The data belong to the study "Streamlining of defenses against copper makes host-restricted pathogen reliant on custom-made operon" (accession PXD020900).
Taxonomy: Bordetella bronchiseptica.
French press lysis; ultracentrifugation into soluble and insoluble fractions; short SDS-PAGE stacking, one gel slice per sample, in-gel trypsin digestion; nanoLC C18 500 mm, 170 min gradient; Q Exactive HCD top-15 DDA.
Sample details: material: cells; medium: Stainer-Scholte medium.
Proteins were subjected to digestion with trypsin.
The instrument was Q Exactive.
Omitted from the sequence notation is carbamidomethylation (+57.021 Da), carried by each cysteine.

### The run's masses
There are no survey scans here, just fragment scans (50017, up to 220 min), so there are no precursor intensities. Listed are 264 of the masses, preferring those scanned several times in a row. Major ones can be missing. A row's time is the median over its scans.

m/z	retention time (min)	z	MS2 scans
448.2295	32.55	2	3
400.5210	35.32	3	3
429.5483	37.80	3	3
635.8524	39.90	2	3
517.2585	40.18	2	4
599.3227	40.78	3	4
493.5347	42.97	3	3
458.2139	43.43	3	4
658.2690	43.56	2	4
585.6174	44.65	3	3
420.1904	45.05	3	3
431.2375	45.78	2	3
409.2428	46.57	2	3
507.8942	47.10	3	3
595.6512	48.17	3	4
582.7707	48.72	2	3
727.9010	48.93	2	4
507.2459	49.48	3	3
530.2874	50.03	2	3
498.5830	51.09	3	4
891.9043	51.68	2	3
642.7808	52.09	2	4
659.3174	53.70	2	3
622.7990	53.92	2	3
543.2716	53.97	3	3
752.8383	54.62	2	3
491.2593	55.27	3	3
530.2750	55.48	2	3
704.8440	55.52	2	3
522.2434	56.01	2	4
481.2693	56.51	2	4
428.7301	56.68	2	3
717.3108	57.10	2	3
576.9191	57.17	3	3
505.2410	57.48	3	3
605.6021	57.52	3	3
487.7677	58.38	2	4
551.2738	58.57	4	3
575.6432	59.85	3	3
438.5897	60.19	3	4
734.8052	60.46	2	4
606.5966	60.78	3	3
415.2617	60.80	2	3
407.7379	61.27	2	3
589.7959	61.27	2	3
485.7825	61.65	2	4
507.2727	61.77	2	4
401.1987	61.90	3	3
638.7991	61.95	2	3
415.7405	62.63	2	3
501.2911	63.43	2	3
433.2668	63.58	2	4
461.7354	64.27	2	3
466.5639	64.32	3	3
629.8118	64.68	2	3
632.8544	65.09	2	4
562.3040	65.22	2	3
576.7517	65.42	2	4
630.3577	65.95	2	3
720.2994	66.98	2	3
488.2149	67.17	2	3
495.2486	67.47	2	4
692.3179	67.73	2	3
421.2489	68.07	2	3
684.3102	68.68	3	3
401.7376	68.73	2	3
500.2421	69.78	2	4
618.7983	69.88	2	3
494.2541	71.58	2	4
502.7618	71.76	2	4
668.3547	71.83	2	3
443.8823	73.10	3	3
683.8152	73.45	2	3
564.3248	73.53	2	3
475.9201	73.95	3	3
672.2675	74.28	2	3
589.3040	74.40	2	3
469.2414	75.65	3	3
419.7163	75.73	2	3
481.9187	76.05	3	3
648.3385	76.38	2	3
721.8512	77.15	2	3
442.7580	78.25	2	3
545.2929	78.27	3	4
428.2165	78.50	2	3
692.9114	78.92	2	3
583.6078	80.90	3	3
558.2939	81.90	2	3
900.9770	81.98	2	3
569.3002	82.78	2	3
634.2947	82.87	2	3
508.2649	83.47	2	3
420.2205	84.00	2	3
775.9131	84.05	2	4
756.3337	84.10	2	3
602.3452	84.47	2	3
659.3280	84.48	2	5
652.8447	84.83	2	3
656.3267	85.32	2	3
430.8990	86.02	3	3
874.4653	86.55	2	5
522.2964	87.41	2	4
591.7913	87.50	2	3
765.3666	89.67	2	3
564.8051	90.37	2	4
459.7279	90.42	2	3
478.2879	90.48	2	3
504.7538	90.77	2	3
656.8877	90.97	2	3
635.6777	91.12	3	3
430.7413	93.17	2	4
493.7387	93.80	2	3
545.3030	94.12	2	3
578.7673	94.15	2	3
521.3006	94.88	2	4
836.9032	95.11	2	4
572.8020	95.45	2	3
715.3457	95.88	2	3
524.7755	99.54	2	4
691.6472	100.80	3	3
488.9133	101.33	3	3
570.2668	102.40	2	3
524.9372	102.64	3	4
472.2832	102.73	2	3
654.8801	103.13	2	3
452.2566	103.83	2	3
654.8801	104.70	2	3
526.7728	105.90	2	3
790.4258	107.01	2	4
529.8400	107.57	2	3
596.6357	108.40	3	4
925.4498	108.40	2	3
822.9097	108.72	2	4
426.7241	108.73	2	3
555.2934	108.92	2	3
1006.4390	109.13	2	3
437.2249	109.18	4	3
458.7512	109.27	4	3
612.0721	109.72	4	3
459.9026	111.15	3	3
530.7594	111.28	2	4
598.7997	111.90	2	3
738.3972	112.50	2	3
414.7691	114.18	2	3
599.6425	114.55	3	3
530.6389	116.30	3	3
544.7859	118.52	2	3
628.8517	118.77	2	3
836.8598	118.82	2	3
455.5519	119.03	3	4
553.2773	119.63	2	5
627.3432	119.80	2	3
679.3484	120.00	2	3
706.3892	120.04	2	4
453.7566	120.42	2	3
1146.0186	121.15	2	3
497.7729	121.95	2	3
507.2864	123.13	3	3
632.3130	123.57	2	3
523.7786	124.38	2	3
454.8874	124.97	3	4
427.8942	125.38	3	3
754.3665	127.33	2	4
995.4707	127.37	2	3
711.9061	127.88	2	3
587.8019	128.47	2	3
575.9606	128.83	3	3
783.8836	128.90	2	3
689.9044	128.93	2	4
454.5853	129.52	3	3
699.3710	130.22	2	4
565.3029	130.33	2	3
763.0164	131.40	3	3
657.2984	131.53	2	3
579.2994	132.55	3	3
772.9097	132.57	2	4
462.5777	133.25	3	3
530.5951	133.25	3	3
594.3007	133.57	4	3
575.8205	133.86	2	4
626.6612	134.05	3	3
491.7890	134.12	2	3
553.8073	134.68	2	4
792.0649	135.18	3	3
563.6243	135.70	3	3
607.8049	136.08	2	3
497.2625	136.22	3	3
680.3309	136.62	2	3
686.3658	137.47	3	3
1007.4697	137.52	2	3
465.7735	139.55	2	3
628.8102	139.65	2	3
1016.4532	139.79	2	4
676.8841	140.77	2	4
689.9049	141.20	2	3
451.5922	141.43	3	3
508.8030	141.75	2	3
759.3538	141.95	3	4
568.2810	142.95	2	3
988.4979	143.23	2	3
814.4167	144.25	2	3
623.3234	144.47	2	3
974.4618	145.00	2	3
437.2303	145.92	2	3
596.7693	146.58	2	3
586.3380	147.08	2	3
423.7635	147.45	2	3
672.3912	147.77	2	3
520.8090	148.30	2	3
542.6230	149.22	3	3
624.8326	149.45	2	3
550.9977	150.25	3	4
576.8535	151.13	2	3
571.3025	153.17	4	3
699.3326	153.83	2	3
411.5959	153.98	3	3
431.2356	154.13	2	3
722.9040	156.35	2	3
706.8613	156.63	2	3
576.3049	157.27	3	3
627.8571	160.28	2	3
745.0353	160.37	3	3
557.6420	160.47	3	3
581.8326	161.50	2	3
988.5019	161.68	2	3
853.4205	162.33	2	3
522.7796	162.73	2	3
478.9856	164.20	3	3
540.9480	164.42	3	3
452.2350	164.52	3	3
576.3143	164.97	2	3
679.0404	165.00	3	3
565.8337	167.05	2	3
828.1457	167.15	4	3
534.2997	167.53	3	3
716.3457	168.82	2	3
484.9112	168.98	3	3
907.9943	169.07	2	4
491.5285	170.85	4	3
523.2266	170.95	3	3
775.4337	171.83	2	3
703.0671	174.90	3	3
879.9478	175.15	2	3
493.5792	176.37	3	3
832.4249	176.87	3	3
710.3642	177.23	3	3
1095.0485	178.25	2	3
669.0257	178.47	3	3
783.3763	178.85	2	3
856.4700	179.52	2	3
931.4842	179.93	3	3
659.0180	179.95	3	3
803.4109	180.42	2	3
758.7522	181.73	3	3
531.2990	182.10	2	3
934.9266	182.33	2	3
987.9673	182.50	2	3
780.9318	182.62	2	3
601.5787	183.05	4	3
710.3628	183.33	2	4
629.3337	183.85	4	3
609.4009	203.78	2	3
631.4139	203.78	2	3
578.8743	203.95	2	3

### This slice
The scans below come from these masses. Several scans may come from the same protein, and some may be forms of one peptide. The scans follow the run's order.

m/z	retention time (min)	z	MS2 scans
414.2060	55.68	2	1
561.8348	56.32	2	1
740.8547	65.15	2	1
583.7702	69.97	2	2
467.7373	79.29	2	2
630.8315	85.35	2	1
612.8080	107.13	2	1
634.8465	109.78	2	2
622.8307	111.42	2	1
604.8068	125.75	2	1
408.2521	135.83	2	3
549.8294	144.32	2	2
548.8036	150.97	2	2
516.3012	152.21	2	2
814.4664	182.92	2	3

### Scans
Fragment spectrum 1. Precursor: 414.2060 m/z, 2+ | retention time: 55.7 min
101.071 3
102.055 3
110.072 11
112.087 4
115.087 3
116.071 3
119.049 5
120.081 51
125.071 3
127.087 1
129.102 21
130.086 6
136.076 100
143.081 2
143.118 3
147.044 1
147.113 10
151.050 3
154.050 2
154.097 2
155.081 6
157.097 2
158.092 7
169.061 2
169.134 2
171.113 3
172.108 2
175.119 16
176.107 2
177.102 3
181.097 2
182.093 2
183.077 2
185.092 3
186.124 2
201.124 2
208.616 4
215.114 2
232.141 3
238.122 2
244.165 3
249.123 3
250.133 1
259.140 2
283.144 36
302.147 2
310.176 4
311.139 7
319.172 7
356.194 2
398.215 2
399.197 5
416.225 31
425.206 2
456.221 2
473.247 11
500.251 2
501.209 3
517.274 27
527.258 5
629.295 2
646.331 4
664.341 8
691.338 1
Plausible peptides:
  YFTPSGR (confidence 99%)
Identified fragments:
ion	m/z
imm Y	136.076
imm F	120.081
a2	283.144
y4	416.225
y5	517.274
y1	175.119
y6	664.341
b2	311.139
y3	319.172
y1-NH3	158.092
y4-NH3	399.197
imm R-NH3	112.087
y4^2	208.616
y6-H2O	646.331
internal FT	249.123
internal PS	185.092
y2	232.141
y5^2	259.140
y2-NH3	215.114
y3-NH3	302.147
internal PS-CO	157.097
y5-NH3	500.251
y4-H2O	398.215
y5-H2O^2	250.133

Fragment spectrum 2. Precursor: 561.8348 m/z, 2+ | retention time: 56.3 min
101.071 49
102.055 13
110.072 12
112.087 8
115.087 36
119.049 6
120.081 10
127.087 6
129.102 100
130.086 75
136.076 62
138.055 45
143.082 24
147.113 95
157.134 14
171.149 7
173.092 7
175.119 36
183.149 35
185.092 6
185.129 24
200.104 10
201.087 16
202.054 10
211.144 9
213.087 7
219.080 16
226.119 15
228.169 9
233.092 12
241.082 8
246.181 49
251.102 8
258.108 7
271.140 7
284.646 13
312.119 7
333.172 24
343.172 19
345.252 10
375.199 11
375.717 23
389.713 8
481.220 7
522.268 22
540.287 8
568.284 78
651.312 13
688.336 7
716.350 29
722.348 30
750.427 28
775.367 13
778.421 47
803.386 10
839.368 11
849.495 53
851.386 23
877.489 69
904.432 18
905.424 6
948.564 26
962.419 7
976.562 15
Plausible peptides:
  ADRPQPIVVK (confidence 99%)
Identified fragments:
ion	m/z
y1-H2O	129.102
y1	147.113
b5	568.284
y1-NH3	130.086
b8	877.489
a8	849.495
imm Q	101.071
y2	246.181
b7	778.421
a7	750.427
a9	948.564
b6^2	333.172
b3	343.172
b9	976.562
b5^2	284.646
y3	345.252
y2-H2O	228.169
a5	540.287
b7^2	389.713
imm R-NH3	112.087
Looks chimeric with: AAQEAEFAER (2+, m/z 561.27): b2 143.082, y1 175.119, b3 271.140, y3 375.199, y4 522.268, y5 651.312, y6 722.348, y7 851.386

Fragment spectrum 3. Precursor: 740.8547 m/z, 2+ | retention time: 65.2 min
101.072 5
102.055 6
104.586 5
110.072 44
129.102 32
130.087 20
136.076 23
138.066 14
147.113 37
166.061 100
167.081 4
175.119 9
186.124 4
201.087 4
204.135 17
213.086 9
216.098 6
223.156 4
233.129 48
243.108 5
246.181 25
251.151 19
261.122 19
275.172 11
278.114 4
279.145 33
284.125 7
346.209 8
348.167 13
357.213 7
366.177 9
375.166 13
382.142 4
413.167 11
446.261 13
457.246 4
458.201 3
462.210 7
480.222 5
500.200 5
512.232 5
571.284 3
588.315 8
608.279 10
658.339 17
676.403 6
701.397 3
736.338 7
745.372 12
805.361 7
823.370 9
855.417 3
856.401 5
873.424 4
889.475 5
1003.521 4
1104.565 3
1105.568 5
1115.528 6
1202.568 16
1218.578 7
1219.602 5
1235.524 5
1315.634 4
Plausible peptides:
  (fo)-HLSNQQSPDAEVK (confidence 90%)
Identified fragments:
ion	m/z
b1	166.061
imm H	110.072
y1	147.113
b2	279.145
y1-H2O	129.102
y2	246.181
y1-NH3	130.087
a2	251.151
y6	658.339
y11	1202.568
a1	138.066
b3-H2O	348.167
y4	446.261
y7	745.372
internal PDAE	413.167
b5	608.279
b7	823.370
internal PD	213.086
b3	366.177
internal PDA	284.125
b7-H2O	805.361
b6	736.338
b4-H2O	462.210
y3-H2O	357.213
internal QS	216.098
imm E	102.055
y10	1115.528
b11	1235.524
b4	480.222
internal PDAEV	512.232
imm Q	101.072
internal NQ	243.108
y8-NH3	856.401
y8	873.424
internal AE	201.087
y8-H2O	855.417
internal SNQQ	458.201

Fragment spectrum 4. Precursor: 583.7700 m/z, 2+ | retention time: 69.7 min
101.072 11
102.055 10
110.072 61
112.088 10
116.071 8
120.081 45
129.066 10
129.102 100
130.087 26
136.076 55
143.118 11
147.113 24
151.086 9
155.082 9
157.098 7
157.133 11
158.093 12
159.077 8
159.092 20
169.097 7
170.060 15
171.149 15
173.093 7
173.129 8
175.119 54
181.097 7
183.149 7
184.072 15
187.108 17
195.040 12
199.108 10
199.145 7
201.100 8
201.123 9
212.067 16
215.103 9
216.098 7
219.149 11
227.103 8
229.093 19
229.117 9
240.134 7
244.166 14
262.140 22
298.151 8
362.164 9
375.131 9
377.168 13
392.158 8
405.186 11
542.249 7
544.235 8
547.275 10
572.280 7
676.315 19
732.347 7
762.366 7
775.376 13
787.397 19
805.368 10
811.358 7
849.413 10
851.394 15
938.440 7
Plausible peptides:
  NNYVEAVDDK (confidence 99%)
Identified fragments:
ion	m/z
y1-H2O	129.102
imm Y	136.076
y1-NH3	130.087
y1	147.113
y2	262.140
y6	676.315
b2	229.093
b2-NH3	212.067
y3	377.168
y7	775.376
imm E	102.055
y5	547.275
b3-NH3	375.131
a2	201.100
b3	392.158
y8	938.440

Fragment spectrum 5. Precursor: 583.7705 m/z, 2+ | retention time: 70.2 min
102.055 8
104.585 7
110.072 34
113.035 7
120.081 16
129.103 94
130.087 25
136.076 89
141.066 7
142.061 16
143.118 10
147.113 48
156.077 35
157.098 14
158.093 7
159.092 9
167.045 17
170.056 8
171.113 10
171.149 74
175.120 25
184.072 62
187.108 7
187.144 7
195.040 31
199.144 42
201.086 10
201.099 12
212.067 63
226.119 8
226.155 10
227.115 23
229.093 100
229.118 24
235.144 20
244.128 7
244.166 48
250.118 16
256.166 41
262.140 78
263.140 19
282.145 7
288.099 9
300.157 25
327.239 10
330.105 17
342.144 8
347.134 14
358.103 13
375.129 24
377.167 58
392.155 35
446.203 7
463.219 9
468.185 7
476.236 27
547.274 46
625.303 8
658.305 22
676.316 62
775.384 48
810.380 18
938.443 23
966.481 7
The same precursor as scan 4. The peaks in common include that scan's b3, y1, y2, y3, y5, y6, y7 and y8.
Plausible peptides:
  NNYVEAVDDK (confidence 99%)
Identified fragments:
ion	m/z
b2	229.093
y1-H2O	129.103
imm Y	136.076
y2	262.140
b2-NH3	212.067
y6	676.316
y3	377.167
y7	775.384
y1	147.113
y5	547.274
b3	392.155
y4	476.236
internal VEA	300.157
y1-NH3	130.087
b3-NH3	375.129
internal VE	229.118
y8	938.443
y6-H2O	658.305
internal YV-CO	235.144
internal YV	263.140
a2	201.099
internal EA	201.086
internal AV	171.113
internal AV-CO	143.118
internal YVEA	463.219
imm E	102.055
y2-H2O	244.128
internal VEA-H2O	282.145

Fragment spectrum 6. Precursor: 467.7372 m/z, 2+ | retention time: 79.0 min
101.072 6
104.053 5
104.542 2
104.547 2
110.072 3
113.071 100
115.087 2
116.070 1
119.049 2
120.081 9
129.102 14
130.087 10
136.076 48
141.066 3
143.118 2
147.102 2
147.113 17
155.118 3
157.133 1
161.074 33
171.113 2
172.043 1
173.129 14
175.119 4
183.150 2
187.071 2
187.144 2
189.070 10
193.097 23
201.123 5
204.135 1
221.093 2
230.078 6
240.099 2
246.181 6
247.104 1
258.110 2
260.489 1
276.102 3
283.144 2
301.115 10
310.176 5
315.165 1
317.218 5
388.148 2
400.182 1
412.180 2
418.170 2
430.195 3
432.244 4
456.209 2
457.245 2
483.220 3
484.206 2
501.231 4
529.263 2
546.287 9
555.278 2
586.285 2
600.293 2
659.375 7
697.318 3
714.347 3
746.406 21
Plausible peptides:
  GMSLNDAVK (confidence 99%)
Identified fragments:
ion	m/z
a2	161.074
y7	746.406
y1	147.113
y1-H2O	129.102
y1-NH3	130.087
internal NDA	301.115
b2	189.070
y5	546.287
y6	659.375
y2	246.181
y3	317.218
imm M	104.053
y4	432.244
b3	276.102
internal SLND	430.195
y5-NH3	529.263
internal SLN	315.165
internal NDAV	400.182

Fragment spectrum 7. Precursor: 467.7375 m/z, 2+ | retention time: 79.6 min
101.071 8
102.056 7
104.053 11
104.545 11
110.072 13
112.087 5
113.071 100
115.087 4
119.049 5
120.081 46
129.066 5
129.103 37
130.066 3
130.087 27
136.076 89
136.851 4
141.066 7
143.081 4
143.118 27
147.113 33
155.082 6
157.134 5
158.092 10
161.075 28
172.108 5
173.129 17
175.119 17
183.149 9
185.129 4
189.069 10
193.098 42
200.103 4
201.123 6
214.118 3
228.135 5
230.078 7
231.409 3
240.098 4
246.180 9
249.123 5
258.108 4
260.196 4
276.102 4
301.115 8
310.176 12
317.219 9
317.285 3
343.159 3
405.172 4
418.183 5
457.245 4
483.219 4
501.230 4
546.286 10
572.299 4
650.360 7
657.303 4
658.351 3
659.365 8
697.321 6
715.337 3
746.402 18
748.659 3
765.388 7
Same precursor as scan 6. Shared peaks include scan 6's b2, b3, y1, y2, y3, y5, y6 and y7.
Plausible peptides:
  GMSLNDAVK (confidence 99%)
Identified fragments:
ion	m/z
y1-H2O	129.103
y1	147.113
a2	161.075
y1-NH3	130.087
y7	746.402
imm M	104.053
y5	546.286
b2	189.069
y3	317.219
y2	246.180
internal NDA	301.115
y6	659.365
b3	276.102
internal LND	343.159

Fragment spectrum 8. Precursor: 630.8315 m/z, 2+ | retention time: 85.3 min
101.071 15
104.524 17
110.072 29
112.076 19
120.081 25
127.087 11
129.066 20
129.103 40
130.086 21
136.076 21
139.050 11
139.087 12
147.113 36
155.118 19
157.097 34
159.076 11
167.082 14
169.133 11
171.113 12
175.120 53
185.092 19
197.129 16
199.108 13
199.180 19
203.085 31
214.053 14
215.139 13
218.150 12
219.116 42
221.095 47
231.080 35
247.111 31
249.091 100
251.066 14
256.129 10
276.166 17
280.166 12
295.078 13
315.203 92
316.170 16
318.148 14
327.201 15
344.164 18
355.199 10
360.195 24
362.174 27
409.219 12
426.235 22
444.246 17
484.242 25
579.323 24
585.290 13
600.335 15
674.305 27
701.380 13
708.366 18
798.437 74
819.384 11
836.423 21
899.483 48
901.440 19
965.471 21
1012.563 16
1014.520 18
Plausible peptides:
  M(ox)TITPTGVEPAK (confidence 99%)
Identified fragments:
ion	m/z
b2	249.091
y3	315.203
y8	798.437
y9	899.483
a2	221.095
y1-H2O	129.103
y1	147.113
b2-H2O	231.080
b3	362.174
internal PTGVE	484.242
y4-H2O	426.235
y1-NH3	130.086
b2-CH4SO	185.092
b3-H2O	344.164
y4	444.246
y10	1012.563
y6	600.335
y7	701.380
y2	218.150
internal PTG	256.129
internal PTGV	355.199

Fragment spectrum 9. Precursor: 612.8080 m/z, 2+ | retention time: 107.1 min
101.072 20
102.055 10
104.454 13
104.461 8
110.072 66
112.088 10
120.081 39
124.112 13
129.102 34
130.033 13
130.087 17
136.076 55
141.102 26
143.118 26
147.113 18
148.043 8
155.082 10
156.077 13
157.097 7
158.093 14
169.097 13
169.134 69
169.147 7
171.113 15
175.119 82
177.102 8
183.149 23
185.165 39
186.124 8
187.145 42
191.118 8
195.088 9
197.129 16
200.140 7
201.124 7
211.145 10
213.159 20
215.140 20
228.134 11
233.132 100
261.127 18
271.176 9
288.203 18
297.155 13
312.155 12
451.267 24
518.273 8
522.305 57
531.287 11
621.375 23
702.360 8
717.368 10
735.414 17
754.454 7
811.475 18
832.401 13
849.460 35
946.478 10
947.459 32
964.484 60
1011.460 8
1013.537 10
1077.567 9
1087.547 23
Plausible peptides:
  M(ox)LDNNVAYLR (confidence 99%)
Identified fragments:
ion	m/z
a2	233.132
y1	175.119
y8	964.484
y4	522.305
imm Y	136.076
y7	849.460
y8-NH3	947.459
internal VA-CO	143.118
y3	451.267
y5	621.375
b2	261.127
y2	288.203
y6	735.414
b2-CH4SO	197.129
internal VA	171.113
y1-NH3	158.093
b3-CH4SO	312.155
imm R-NH3	112.088
y8-H2O	946.478
y2-NH3	271.176
y9	1077.567

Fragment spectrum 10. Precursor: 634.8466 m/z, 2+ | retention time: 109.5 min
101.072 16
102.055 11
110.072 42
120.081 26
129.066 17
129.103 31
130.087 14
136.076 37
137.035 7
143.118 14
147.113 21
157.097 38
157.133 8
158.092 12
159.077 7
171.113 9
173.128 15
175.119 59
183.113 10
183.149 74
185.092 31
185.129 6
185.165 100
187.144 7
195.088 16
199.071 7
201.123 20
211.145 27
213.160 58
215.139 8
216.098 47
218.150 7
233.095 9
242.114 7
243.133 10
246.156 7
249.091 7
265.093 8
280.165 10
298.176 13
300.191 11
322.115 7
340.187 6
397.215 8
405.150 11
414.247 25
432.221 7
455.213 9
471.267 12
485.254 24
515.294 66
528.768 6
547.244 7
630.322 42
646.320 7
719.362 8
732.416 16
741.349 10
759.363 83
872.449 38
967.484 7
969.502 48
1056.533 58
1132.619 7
Plausible peptides:
  VISPIEDTPAAR (confidence 99%)
Identified fragments:
ion	m/z
a2	185.165
y7	759.363
internal PI-CO	183.149
y5	515.294
y1	175.119
b2	213.160
y10	1056.533
y9	969.502
y6	630.322
internal SP-CO	157.097
y8	872.449
internal SP	185.092
internal PI	211.145
y4	414.247
y9^2	485.254
internal IS	201.123
internal IS-CO	173.128
internal ISP	298.176
y1-NH3	158.092
imm E	102.055
b3	300.191
y7-H2O	741.349
internal ISP-H2O	280.165
internal IS-H2O	183.113
internal IE	243.133
internal PIED	455.213
internal IE-CO	215.139
y4-NH3	397.215
y2	246.156
y10^2	528.768
internal PIE	340.187

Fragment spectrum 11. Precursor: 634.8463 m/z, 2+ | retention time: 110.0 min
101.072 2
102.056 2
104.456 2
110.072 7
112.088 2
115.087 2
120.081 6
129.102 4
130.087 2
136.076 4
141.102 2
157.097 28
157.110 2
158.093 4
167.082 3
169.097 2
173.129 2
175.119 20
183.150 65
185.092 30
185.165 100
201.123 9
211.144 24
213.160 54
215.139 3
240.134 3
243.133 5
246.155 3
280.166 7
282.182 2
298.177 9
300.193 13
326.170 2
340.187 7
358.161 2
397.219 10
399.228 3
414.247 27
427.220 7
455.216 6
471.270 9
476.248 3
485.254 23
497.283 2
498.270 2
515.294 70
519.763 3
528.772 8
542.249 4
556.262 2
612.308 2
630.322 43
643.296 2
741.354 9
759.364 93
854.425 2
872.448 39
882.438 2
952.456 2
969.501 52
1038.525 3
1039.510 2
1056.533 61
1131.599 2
The same precursor as scan 10. Shared peaks include that scan's y5, y6, y7, y8, y9, y9^2, y10 and y10^2.
Plausible peptides:
  VISPIEDTPAAR (confidence 99%)
Identified fragments:
ion	m/z
a2	185.165
y7	759.364
y5	515.294
internal PI-CO	183.150
y10	1056.533
b2	213.160
y9	969.501
y6	630.322
y8	872.448
internal SP	185.092
internal SP-CO	157.097
y4	414.247
internal PI	211.144
y9^2	485.254
y1	175.119
b3	300.193
y4-NH3	397.219
y7-H2O	741.354
internal IS	201.123
internal ISP	298.177
y10^2	528.772
internal PIE	340.187
internal ISP-H2O	280.166
internal SPIE	427.220
internal PIED	455.216
internal IE	243.133
y1-NH3	158.093
y10-H2O	1038.525
y9-H2O^2	476.248
internal SP-H2O	167.082
internal IE-CO	215.139
y10-H2O^2	519.763
y2	246.155
internal PAA	240.134
y5-H2O	497.283
internal IS-CO	173.129
y10-NH3	1039.510
b3-H2O	282.182
internal PA-CO	141.102
internal PA	169.097
y1-H2O	157.110
y6-H2O	612.308
imm R-NH3	112.088
imm E	102.056
y5-NH3	498.270
internal PIEDT	556.262
internal IED	358.161

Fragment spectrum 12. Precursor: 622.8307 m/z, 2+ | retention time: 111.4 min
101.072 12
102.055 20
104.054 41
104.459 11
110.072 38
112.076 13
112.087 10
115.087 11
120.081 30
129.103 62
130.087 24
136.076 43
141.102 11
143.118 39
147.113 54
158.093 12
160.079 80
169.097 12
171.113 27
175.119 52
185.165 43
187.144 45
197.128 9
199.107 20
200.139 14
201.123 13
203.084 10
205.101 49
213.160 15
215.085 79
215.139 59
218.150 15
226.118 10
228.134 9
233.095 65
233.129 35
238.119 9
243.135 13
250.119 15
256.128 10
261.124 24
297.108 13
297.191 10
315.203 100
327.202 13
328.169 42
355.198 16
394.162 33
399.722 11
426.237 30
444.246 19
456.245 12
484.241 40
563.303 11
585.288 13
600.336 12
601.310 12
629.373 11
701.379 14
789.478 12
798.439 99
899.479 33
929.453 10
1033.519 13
Against scan 8, the neutral mass is about 16.00 Da lighter. Recurring here: scan 8's y1, y2, y3, y4, y6, y7, y8 and y9. Shifted by that mass: scan 8's b2 to 233.095.
Plausible peptides:
  MTITPTGVEPAK (confidence 99%)
Identified fragments:
ion	m/z
y3	315.203
y8	798.439
b2-H2O	215.085
b2	233.095
y1-H2O	129.103
internal TI	215.139
y1	147.113
a2	205.101
internal TI-CO	187.144
b3-H2O	328.169
imm M	104.054
internal PTGVE	484.241
y9	899.479
y4-H2O	426.237
internal TP-CO	171.113
y1-NH3	130.087
imm E	102.055
internal TP	199.107
y4	444.246
internal PTGV	355.198
y2	218.150
y2-H2O	200.139
y7	701.379
y2-NH3	201.123
y6	600.336
internal PA	169.097
y8^2	399.722
internal PA-CO	141.102
y3-H2O	297.191
internal PTG	256.128
internal TI-H2O	197.128
internal PTG-H2O	238.119

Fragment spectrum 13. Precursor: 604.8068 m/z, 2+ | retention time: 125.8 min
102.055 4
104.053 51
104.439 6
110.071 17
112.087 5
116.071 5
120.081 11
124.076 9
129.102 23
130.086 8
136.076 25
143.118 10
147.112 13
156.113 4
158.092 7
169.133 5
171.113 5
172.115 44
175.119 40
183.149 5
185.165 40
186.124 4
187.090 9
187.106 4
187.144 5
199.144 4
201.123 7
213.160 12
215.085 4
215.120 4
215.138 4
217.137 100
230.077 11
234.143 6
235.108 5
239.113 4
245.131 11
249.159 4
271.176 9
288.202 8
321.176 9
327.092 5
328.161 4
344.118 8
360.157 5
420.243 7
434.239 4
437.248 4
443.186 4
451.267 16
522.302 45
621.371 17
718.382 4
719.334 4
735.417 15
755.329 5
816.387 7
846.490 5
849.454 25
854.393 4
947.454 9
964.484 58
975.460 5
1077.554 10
Compared with scan 9, this peptide measures about 16.00 Da lighter. Shared peaks include that scan's y2, y3, y4, y5, y6, y7, y8 and y9. Shifted by that mass: scan 9's b2 to 245.131.
Plausible peptides:
  MLDNNVAYLR (confidence 99%)
Identified fragments:
ion	m/z
a2	217.137
y8	964.484
imm M	104.053
y4	522.302
y1	175.119
y7	849.454
imm Y	136.076
y5	621.371
y3	451.267
y6	735.417
internal DN	230.077
b2	245.131
y9	1077.554
internal VA-CO	143.118
y2-NH3	271.176
y8-NH3	947.454
internal DNN	344.118
y2	288.202
y1-NH3	158.092
internal VA	171.113
b3	360.157
imm R-NH3	112.087
internal AY	235.108
y6-NH3	718.382
y3-NH3	434.239
internal NNV	328.161
internal DNNV	443.186

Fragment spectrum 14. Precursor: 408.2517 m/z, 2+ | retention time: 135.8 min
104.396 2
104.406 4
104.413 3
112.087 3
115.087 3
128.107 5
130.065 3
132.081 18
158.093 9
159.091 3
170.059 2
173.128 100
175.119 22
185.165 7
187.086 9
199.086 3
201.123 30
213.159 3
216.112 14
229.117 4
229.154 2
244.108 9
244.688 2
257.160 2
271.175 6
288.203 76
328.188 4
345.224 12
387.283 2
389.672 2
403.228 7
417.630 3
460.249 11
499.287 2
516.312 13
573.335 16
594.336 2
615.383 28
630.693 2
Plausible peptides:
  SLVLDLR (confidence 99%)
Identified fragments:
ion	m/z
a2	173.128
y2	288.203
b2	201.123
y5	615.383
y1	175.119
y4	516.312
y1-NH3	158.093
internal LV-CO	185.165
y3	403.228
y2-NH3	271.175
internal VLD	328.188
internal LD	229.117
imm R-NH3	112.087
internal LV	213.159
y4-NH3	499.287

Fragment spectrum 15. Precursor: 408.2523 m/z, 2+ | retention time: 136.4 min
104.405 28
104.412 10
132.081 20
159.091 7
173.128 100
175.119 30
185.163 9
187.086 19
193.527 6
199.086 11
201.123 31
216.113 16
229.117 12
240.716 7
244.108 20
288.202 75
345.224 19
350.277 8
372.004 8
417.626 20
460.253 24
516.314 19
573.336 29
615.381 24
The same precursor as scan 14. Shared peaks include scan 14's b2, y1, y2, y4 and y5.
Plausible peptides:
  SLVLDLR (confidence 99%)
Identified fragments:
ion	m/z
a2	173.128
y2	288.202
b2	201.123
y1	175.119
y5	615.381
y4	516.314
internal LD	229.117

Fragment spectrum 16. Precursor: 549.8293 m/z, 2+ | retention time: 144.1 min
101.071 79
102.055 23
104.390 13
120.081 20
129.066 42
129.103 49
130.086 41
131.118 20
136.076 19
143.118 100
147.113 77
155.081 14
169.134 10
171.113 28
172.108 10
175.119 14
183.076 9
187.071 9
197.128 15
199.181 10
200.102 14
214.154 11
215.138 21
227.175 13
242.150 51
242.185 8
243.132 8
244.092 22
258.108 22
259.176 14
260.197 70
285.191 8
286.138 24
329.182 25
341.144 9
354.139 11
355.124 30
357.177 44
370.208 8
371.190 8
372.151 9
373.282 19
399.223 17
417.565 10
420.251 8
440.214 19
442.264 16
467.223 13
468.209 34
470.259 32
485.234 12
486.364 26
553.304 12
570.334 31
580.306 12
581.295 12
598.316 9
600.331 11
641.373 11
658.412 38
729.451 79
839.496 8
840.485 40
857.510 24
Plausible peptides:
  AGIQAGDLIIK (confidence 99%)
Identified fragments:
ion	m/z
internal GI-CO	143.118
y7	729.451
a2	101.071
y1	147.113
y2	260.197
b3	242.150
y1-H2O	129.103
internal AGDL	357.177
b2	129.066
y1-NH3	130.086
y8-NH3	840.485
y6	658.412
internal GI	171.113
y4	486.364
internal GDL	286.138
y8	857.510
internal AGD	244.092
y3	373.282
internal GDLI	399.223
internal QA	200.102
internal LI	227.175
a3	214.154
internal LI-CO	199.181
internal QA-CO	172.108
internal QAGD	372.151
b4	370.208
y8-H2O^2	420.251
y8-H2O	839.496
y2-H2O	242.185

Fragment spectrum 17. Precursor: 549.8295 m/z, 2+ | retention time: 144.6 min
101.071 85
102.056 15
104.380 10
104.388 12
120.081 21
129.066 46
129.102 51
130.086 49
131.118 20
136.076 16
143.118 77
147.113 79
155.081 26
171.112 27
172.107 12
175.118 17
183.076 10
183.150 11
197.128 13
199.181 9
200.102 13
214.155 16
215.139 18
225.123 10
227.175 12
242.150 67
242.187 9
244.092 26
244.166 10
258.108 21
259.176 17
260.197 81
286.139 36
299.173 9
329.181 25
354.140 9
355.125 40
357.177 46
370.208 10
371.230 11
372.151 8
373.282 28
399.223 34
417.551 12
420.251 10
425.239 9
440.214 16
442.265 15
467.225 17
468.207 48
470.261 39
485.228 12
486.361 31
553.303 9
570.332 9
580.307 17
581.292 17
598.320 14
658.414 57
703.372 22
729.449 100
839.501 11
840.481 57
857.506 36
Same precursor as scan 16. The peaks in common include scan 16's b4, y1, y2, y3, y4, y6, y7 and y8.
Plausible peptides:
  AGIQAGDLIIK (confidence 99%)
Identified fragments:
ion	m/z
y7	729.449
a2	101.071
y2	260.197
y1	147.113
internal GI-CO	143.118
b3	242.150
y6	658.414
y8-NH3	840.481
y1-H2O	129.102
y1-NH3	130.086
b2	129.066
internal AGDL	357.177
y8	857.506
internal GDL	286.139
internal GDLI	399.223
y4	486.361
y3	373.282
internal GI	171.112
internal AGD	244.092
a3	214.155
internal QA	200.102
internal QA-CO	172.107
internal LI	227.175
y8-H2O	839.501
y8-H2O^2	420.251
b4	370.208
internal GIQ	299.173
y2-H2O	242.187
internal LI-CO	199.181
internal QAGD	372.151

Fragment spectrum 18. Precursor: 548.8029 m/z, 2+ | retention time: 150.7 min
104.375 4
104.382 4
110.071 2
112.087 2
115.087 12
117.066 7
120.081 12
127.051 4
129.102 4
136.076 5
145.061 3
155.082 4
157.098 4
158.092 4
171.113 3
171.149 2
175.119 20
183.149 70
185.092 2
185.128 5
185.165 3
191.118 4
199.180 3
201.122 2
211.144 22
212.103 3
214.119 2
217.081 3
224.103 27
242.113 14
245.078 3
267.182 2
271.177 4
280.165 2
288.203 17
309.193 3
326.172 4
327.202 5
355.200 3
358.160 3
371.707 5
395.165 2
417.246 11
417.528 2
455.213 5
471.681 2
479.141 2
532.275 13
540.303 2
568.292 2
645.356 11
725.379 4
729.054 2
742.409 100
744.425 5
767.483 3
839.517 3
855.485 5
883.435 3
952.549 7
Plausible peptides:
  GSPLPLDELR (confidence 99%)
Identified fragments:
ion	m/z
y6	742.409
internal PL-CO	183.149
b3-H2O	224.103
internal PL	211.144
y1	175.119
y2	288.203
b3	242.113
y4	532.275
y3	417.246
y5	645.356
a2	117.066
y8	952.549
y7	855.485
internal PLDE	455.213
y6^2	371.707
a4	327.202
internal SP-CO	157.098
internal PLD	326.172
b2-H2O	127.051
y1-NH3	158.092
y6-NH3	725.379
y2-NH3	271.177
internal LDE	358.160
internal DE-CO	217.081
b2	145.061
b4	355.200
internal DE	245.078
a3	214.119
internal SP	185.092
imm R-NH3	112.087

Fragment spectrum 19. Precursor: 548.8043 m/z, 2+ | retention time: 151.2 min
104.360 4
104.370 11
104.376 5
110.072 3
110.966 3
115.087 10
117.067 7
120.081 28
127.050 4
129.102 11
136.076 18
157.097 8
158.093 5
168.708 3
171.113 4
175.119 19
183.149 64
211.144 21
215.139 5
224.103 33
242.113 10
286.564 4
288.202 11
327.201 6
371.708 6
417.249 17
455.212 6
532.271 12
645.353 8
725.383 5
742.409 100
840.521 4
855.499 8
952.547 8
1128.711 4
The same precursor as scan 18. The peaks in common include that scan's y2, y3, y4, y5, y6, y6^2, y7 and y8.
Plausible peptides:
  GSPLPLDELR (confidence 99%)
Identified fragments:
ion	m/z
y6	742.409
internal PL-CO	183.149
b3-H2O	224.103
internal PL	211.144
y1	175.119
y3	417.249
y4	532.271
y2	288.202
b3	242.113
y7	855.499
y8	952.547
y5	645.353
a2	117.067
internal PLDE	455.212
y6^2	371.708
y1-NH3	158.093
y6-NH3	725.383
b2-H2O	127.050

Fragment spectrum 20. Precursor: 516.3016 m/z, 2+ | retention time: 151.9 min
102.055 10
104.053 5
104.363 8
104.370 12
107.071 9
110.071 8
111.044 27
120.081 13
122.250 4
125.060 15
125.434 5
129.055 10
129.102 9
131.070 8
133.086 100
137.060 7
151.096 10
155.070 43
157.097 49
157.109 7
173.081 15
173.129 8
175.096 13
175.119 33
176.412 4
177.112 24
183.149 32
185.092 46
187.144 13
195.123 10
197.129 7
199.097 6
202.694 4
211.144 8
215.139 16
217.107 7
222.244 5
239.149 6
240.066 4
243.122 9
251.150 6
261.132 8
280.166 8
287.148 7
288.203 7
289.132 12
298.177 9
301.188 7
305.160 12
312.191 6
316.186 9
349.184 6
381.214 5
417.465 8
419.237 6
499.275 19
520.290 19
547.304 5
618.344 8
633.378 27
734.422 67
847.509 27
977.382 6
Plausible peptides:
  SPITLTIMR (confidence 99%)
Identified fragments:
ion	m/z
y6	734.422
a2	157.097
b2	185.092
y1	175.119
y7	847.509
y5	633.378
y4	520.290
y2-NH3	289.132
b3	298.177
internal TLT	316.186
b3-H2O	280.166
y1-H2O	157.109
y3	419.237
internal PIT	312.191
imm M	104.053
b4-H2O	381.214

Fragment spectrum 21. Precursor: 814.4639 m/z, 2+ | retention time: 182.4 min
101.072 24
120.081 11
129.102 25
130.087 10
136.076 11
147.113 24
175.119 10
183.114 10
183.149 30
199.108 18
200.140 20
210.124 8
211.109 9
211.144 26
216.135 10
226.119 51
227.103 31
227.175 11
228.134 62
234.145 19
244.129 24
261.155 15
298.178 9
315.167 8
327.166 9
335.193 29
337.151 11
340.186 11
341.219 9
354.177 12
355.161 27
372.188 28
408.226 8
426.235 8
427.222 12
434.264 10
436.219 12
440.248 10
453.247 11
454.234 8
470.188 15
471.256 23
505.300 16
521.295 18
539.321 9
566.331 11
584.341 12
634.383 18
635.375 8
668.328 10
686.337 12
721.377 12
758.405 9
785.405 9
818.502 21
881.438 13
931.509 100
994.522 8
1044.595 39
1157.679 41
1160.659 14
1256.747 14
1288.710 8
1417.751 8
Plausible peptides:
  GSVQVILPLSESTAVK (confidence 99%)
Identified fragments:
ion	m/z
y9	931.509
internal VQ	228.134
b3-H2O	226.119
y11	1157.679
y10	1044.595
b4	372.188
b4-NH3	355.161
y1-H2O	129.102
b3	244.129
imm Q	101.072
y1	147.113
b5	471.256
internal VQ-CO	200.140
y5	505.300
y12	1256.747
y7	721.377
internal PLSE	427.222
b6	584.341
b4-H2O	354.177
b6-H2O	566.331
b5-H2O	453.247
internal IL	227.175
y1-NH3	130.087
a3	216.135
internal QVI	341.219
internal PLS	298.178
b5-NH3	454.234
internal SVQ	315.167
Looks chimeric with: LPEQDGGIAILSVTSK (2+, m/z 814.45): b2 211.144, y2 234.145, y3 335.193, b3 340.186, y4 434.264, y5 521.295, y6 634.383, y8 818.502, b9 881.438, b10 994.522, y12 1160.659, y13 1288.710, y14 1417.751

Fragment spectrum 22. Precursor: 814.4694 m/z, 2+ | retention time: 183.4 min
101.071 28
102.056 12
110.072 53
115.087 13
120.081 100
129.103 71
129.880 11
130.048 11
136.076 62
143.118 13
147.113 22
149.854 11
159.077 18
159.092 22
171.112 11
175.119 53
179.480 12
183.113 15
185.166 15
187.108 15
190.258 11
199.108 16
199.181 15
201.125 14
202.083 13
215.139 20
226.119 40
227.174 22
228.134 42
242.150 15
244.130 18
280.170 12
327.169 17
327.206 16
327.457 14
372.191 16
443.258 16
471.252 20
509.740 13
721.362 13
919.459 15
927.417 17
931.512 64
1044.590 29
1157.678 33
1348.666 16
The same precursor as scan 21. Recurring here: that scan's b3, b4, b5, y1, y7, y9, y10 and y11.
Plausible peptides:
  GSVQVILPLSESTAVK (confidence 90%)
Identified fragments:
ion	m/z
y1-H2O	129.103
y9	931.512
b3-H2O	226.119
y11	1157.678
y10	1044.590
imm Q	101.071
y1	147.113
b5	471.252
b3	244.130
a5	443.258
internal VQV	327.206
b4	372.191
y7	721.362
imm E	102.056

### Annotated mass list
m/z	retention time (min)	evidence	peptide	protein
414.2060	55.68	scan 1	YFTPSGR	Peptidase, S41 family (A0ABR4R8C3)
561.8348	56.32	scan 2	ADRPQPIVVK	Peptidase, S41 family (A0ABR4R8C3)
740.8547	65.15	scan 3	(fo)-HLSNQQSPDAEVK	Peptidase, S41 family (A0ABR4R8C3)
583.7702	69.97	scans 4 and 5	NNYVEAVDDK	Peptidase, S41 family (A0ABR4R8C3)
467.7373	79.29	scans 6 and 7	GMSLNDAVK	Peptidase, S41 family (A0ABR4R8C3)
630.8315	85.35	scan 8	M(ox)TITPTGVEPAK	Peptidase, S41 family (A0ABR4R8C3)
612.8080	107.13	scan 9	M(ox)LDNNVAYLR	Peptidase, S41 family (A0ABR4R8C3)
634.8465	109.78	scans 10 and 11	VISPIEDTPAAR	Peptidase, S41 family (A0ABR4R8C3)
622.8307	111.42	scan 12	MTITPTGVEPAK	Peptidase, S41 family (A0ABR4R8C3)
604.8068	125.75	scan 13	MLDNNVAYLR	Peptidase, S41 family (A0ABR4R8C3)
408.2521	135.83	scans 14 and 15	SLVLDLR	Peptidase, S41 family (A0ABR4R8C3)
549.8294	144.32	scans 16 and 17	AGIQAGDLIIK	Peptidase, S41 family (A0ABR4R8C3)
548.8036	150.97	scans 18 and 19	GSPLPLDELR	Peptidase, S41 family (A0ABR4R8C3)
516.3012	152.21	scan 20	SPITLTIMR	Peptidase, S41 family (A0ABR4R8C3)
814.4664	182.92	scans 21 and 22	GSVQVILPLSESTAVK	Peptidase, S41 family (A0ABR4R8C3)

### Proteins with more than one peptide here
- Scans 1, 2, 3, 4, 5, 6, 7, 8, 9, 10, 11, 12, 13, 14, 15, 16, 17, 18, 19, 20, 21 and 22: 13 peptides of Peptidase, S41 family (L490_0031, A0ABR4R8C3). These scans cover residues 47-56, 67-76, 129-151, 159-167, 175-193, 208-217, 244-250, 351-366, 372-378, 411-423 and 482-493 of its 495 residues.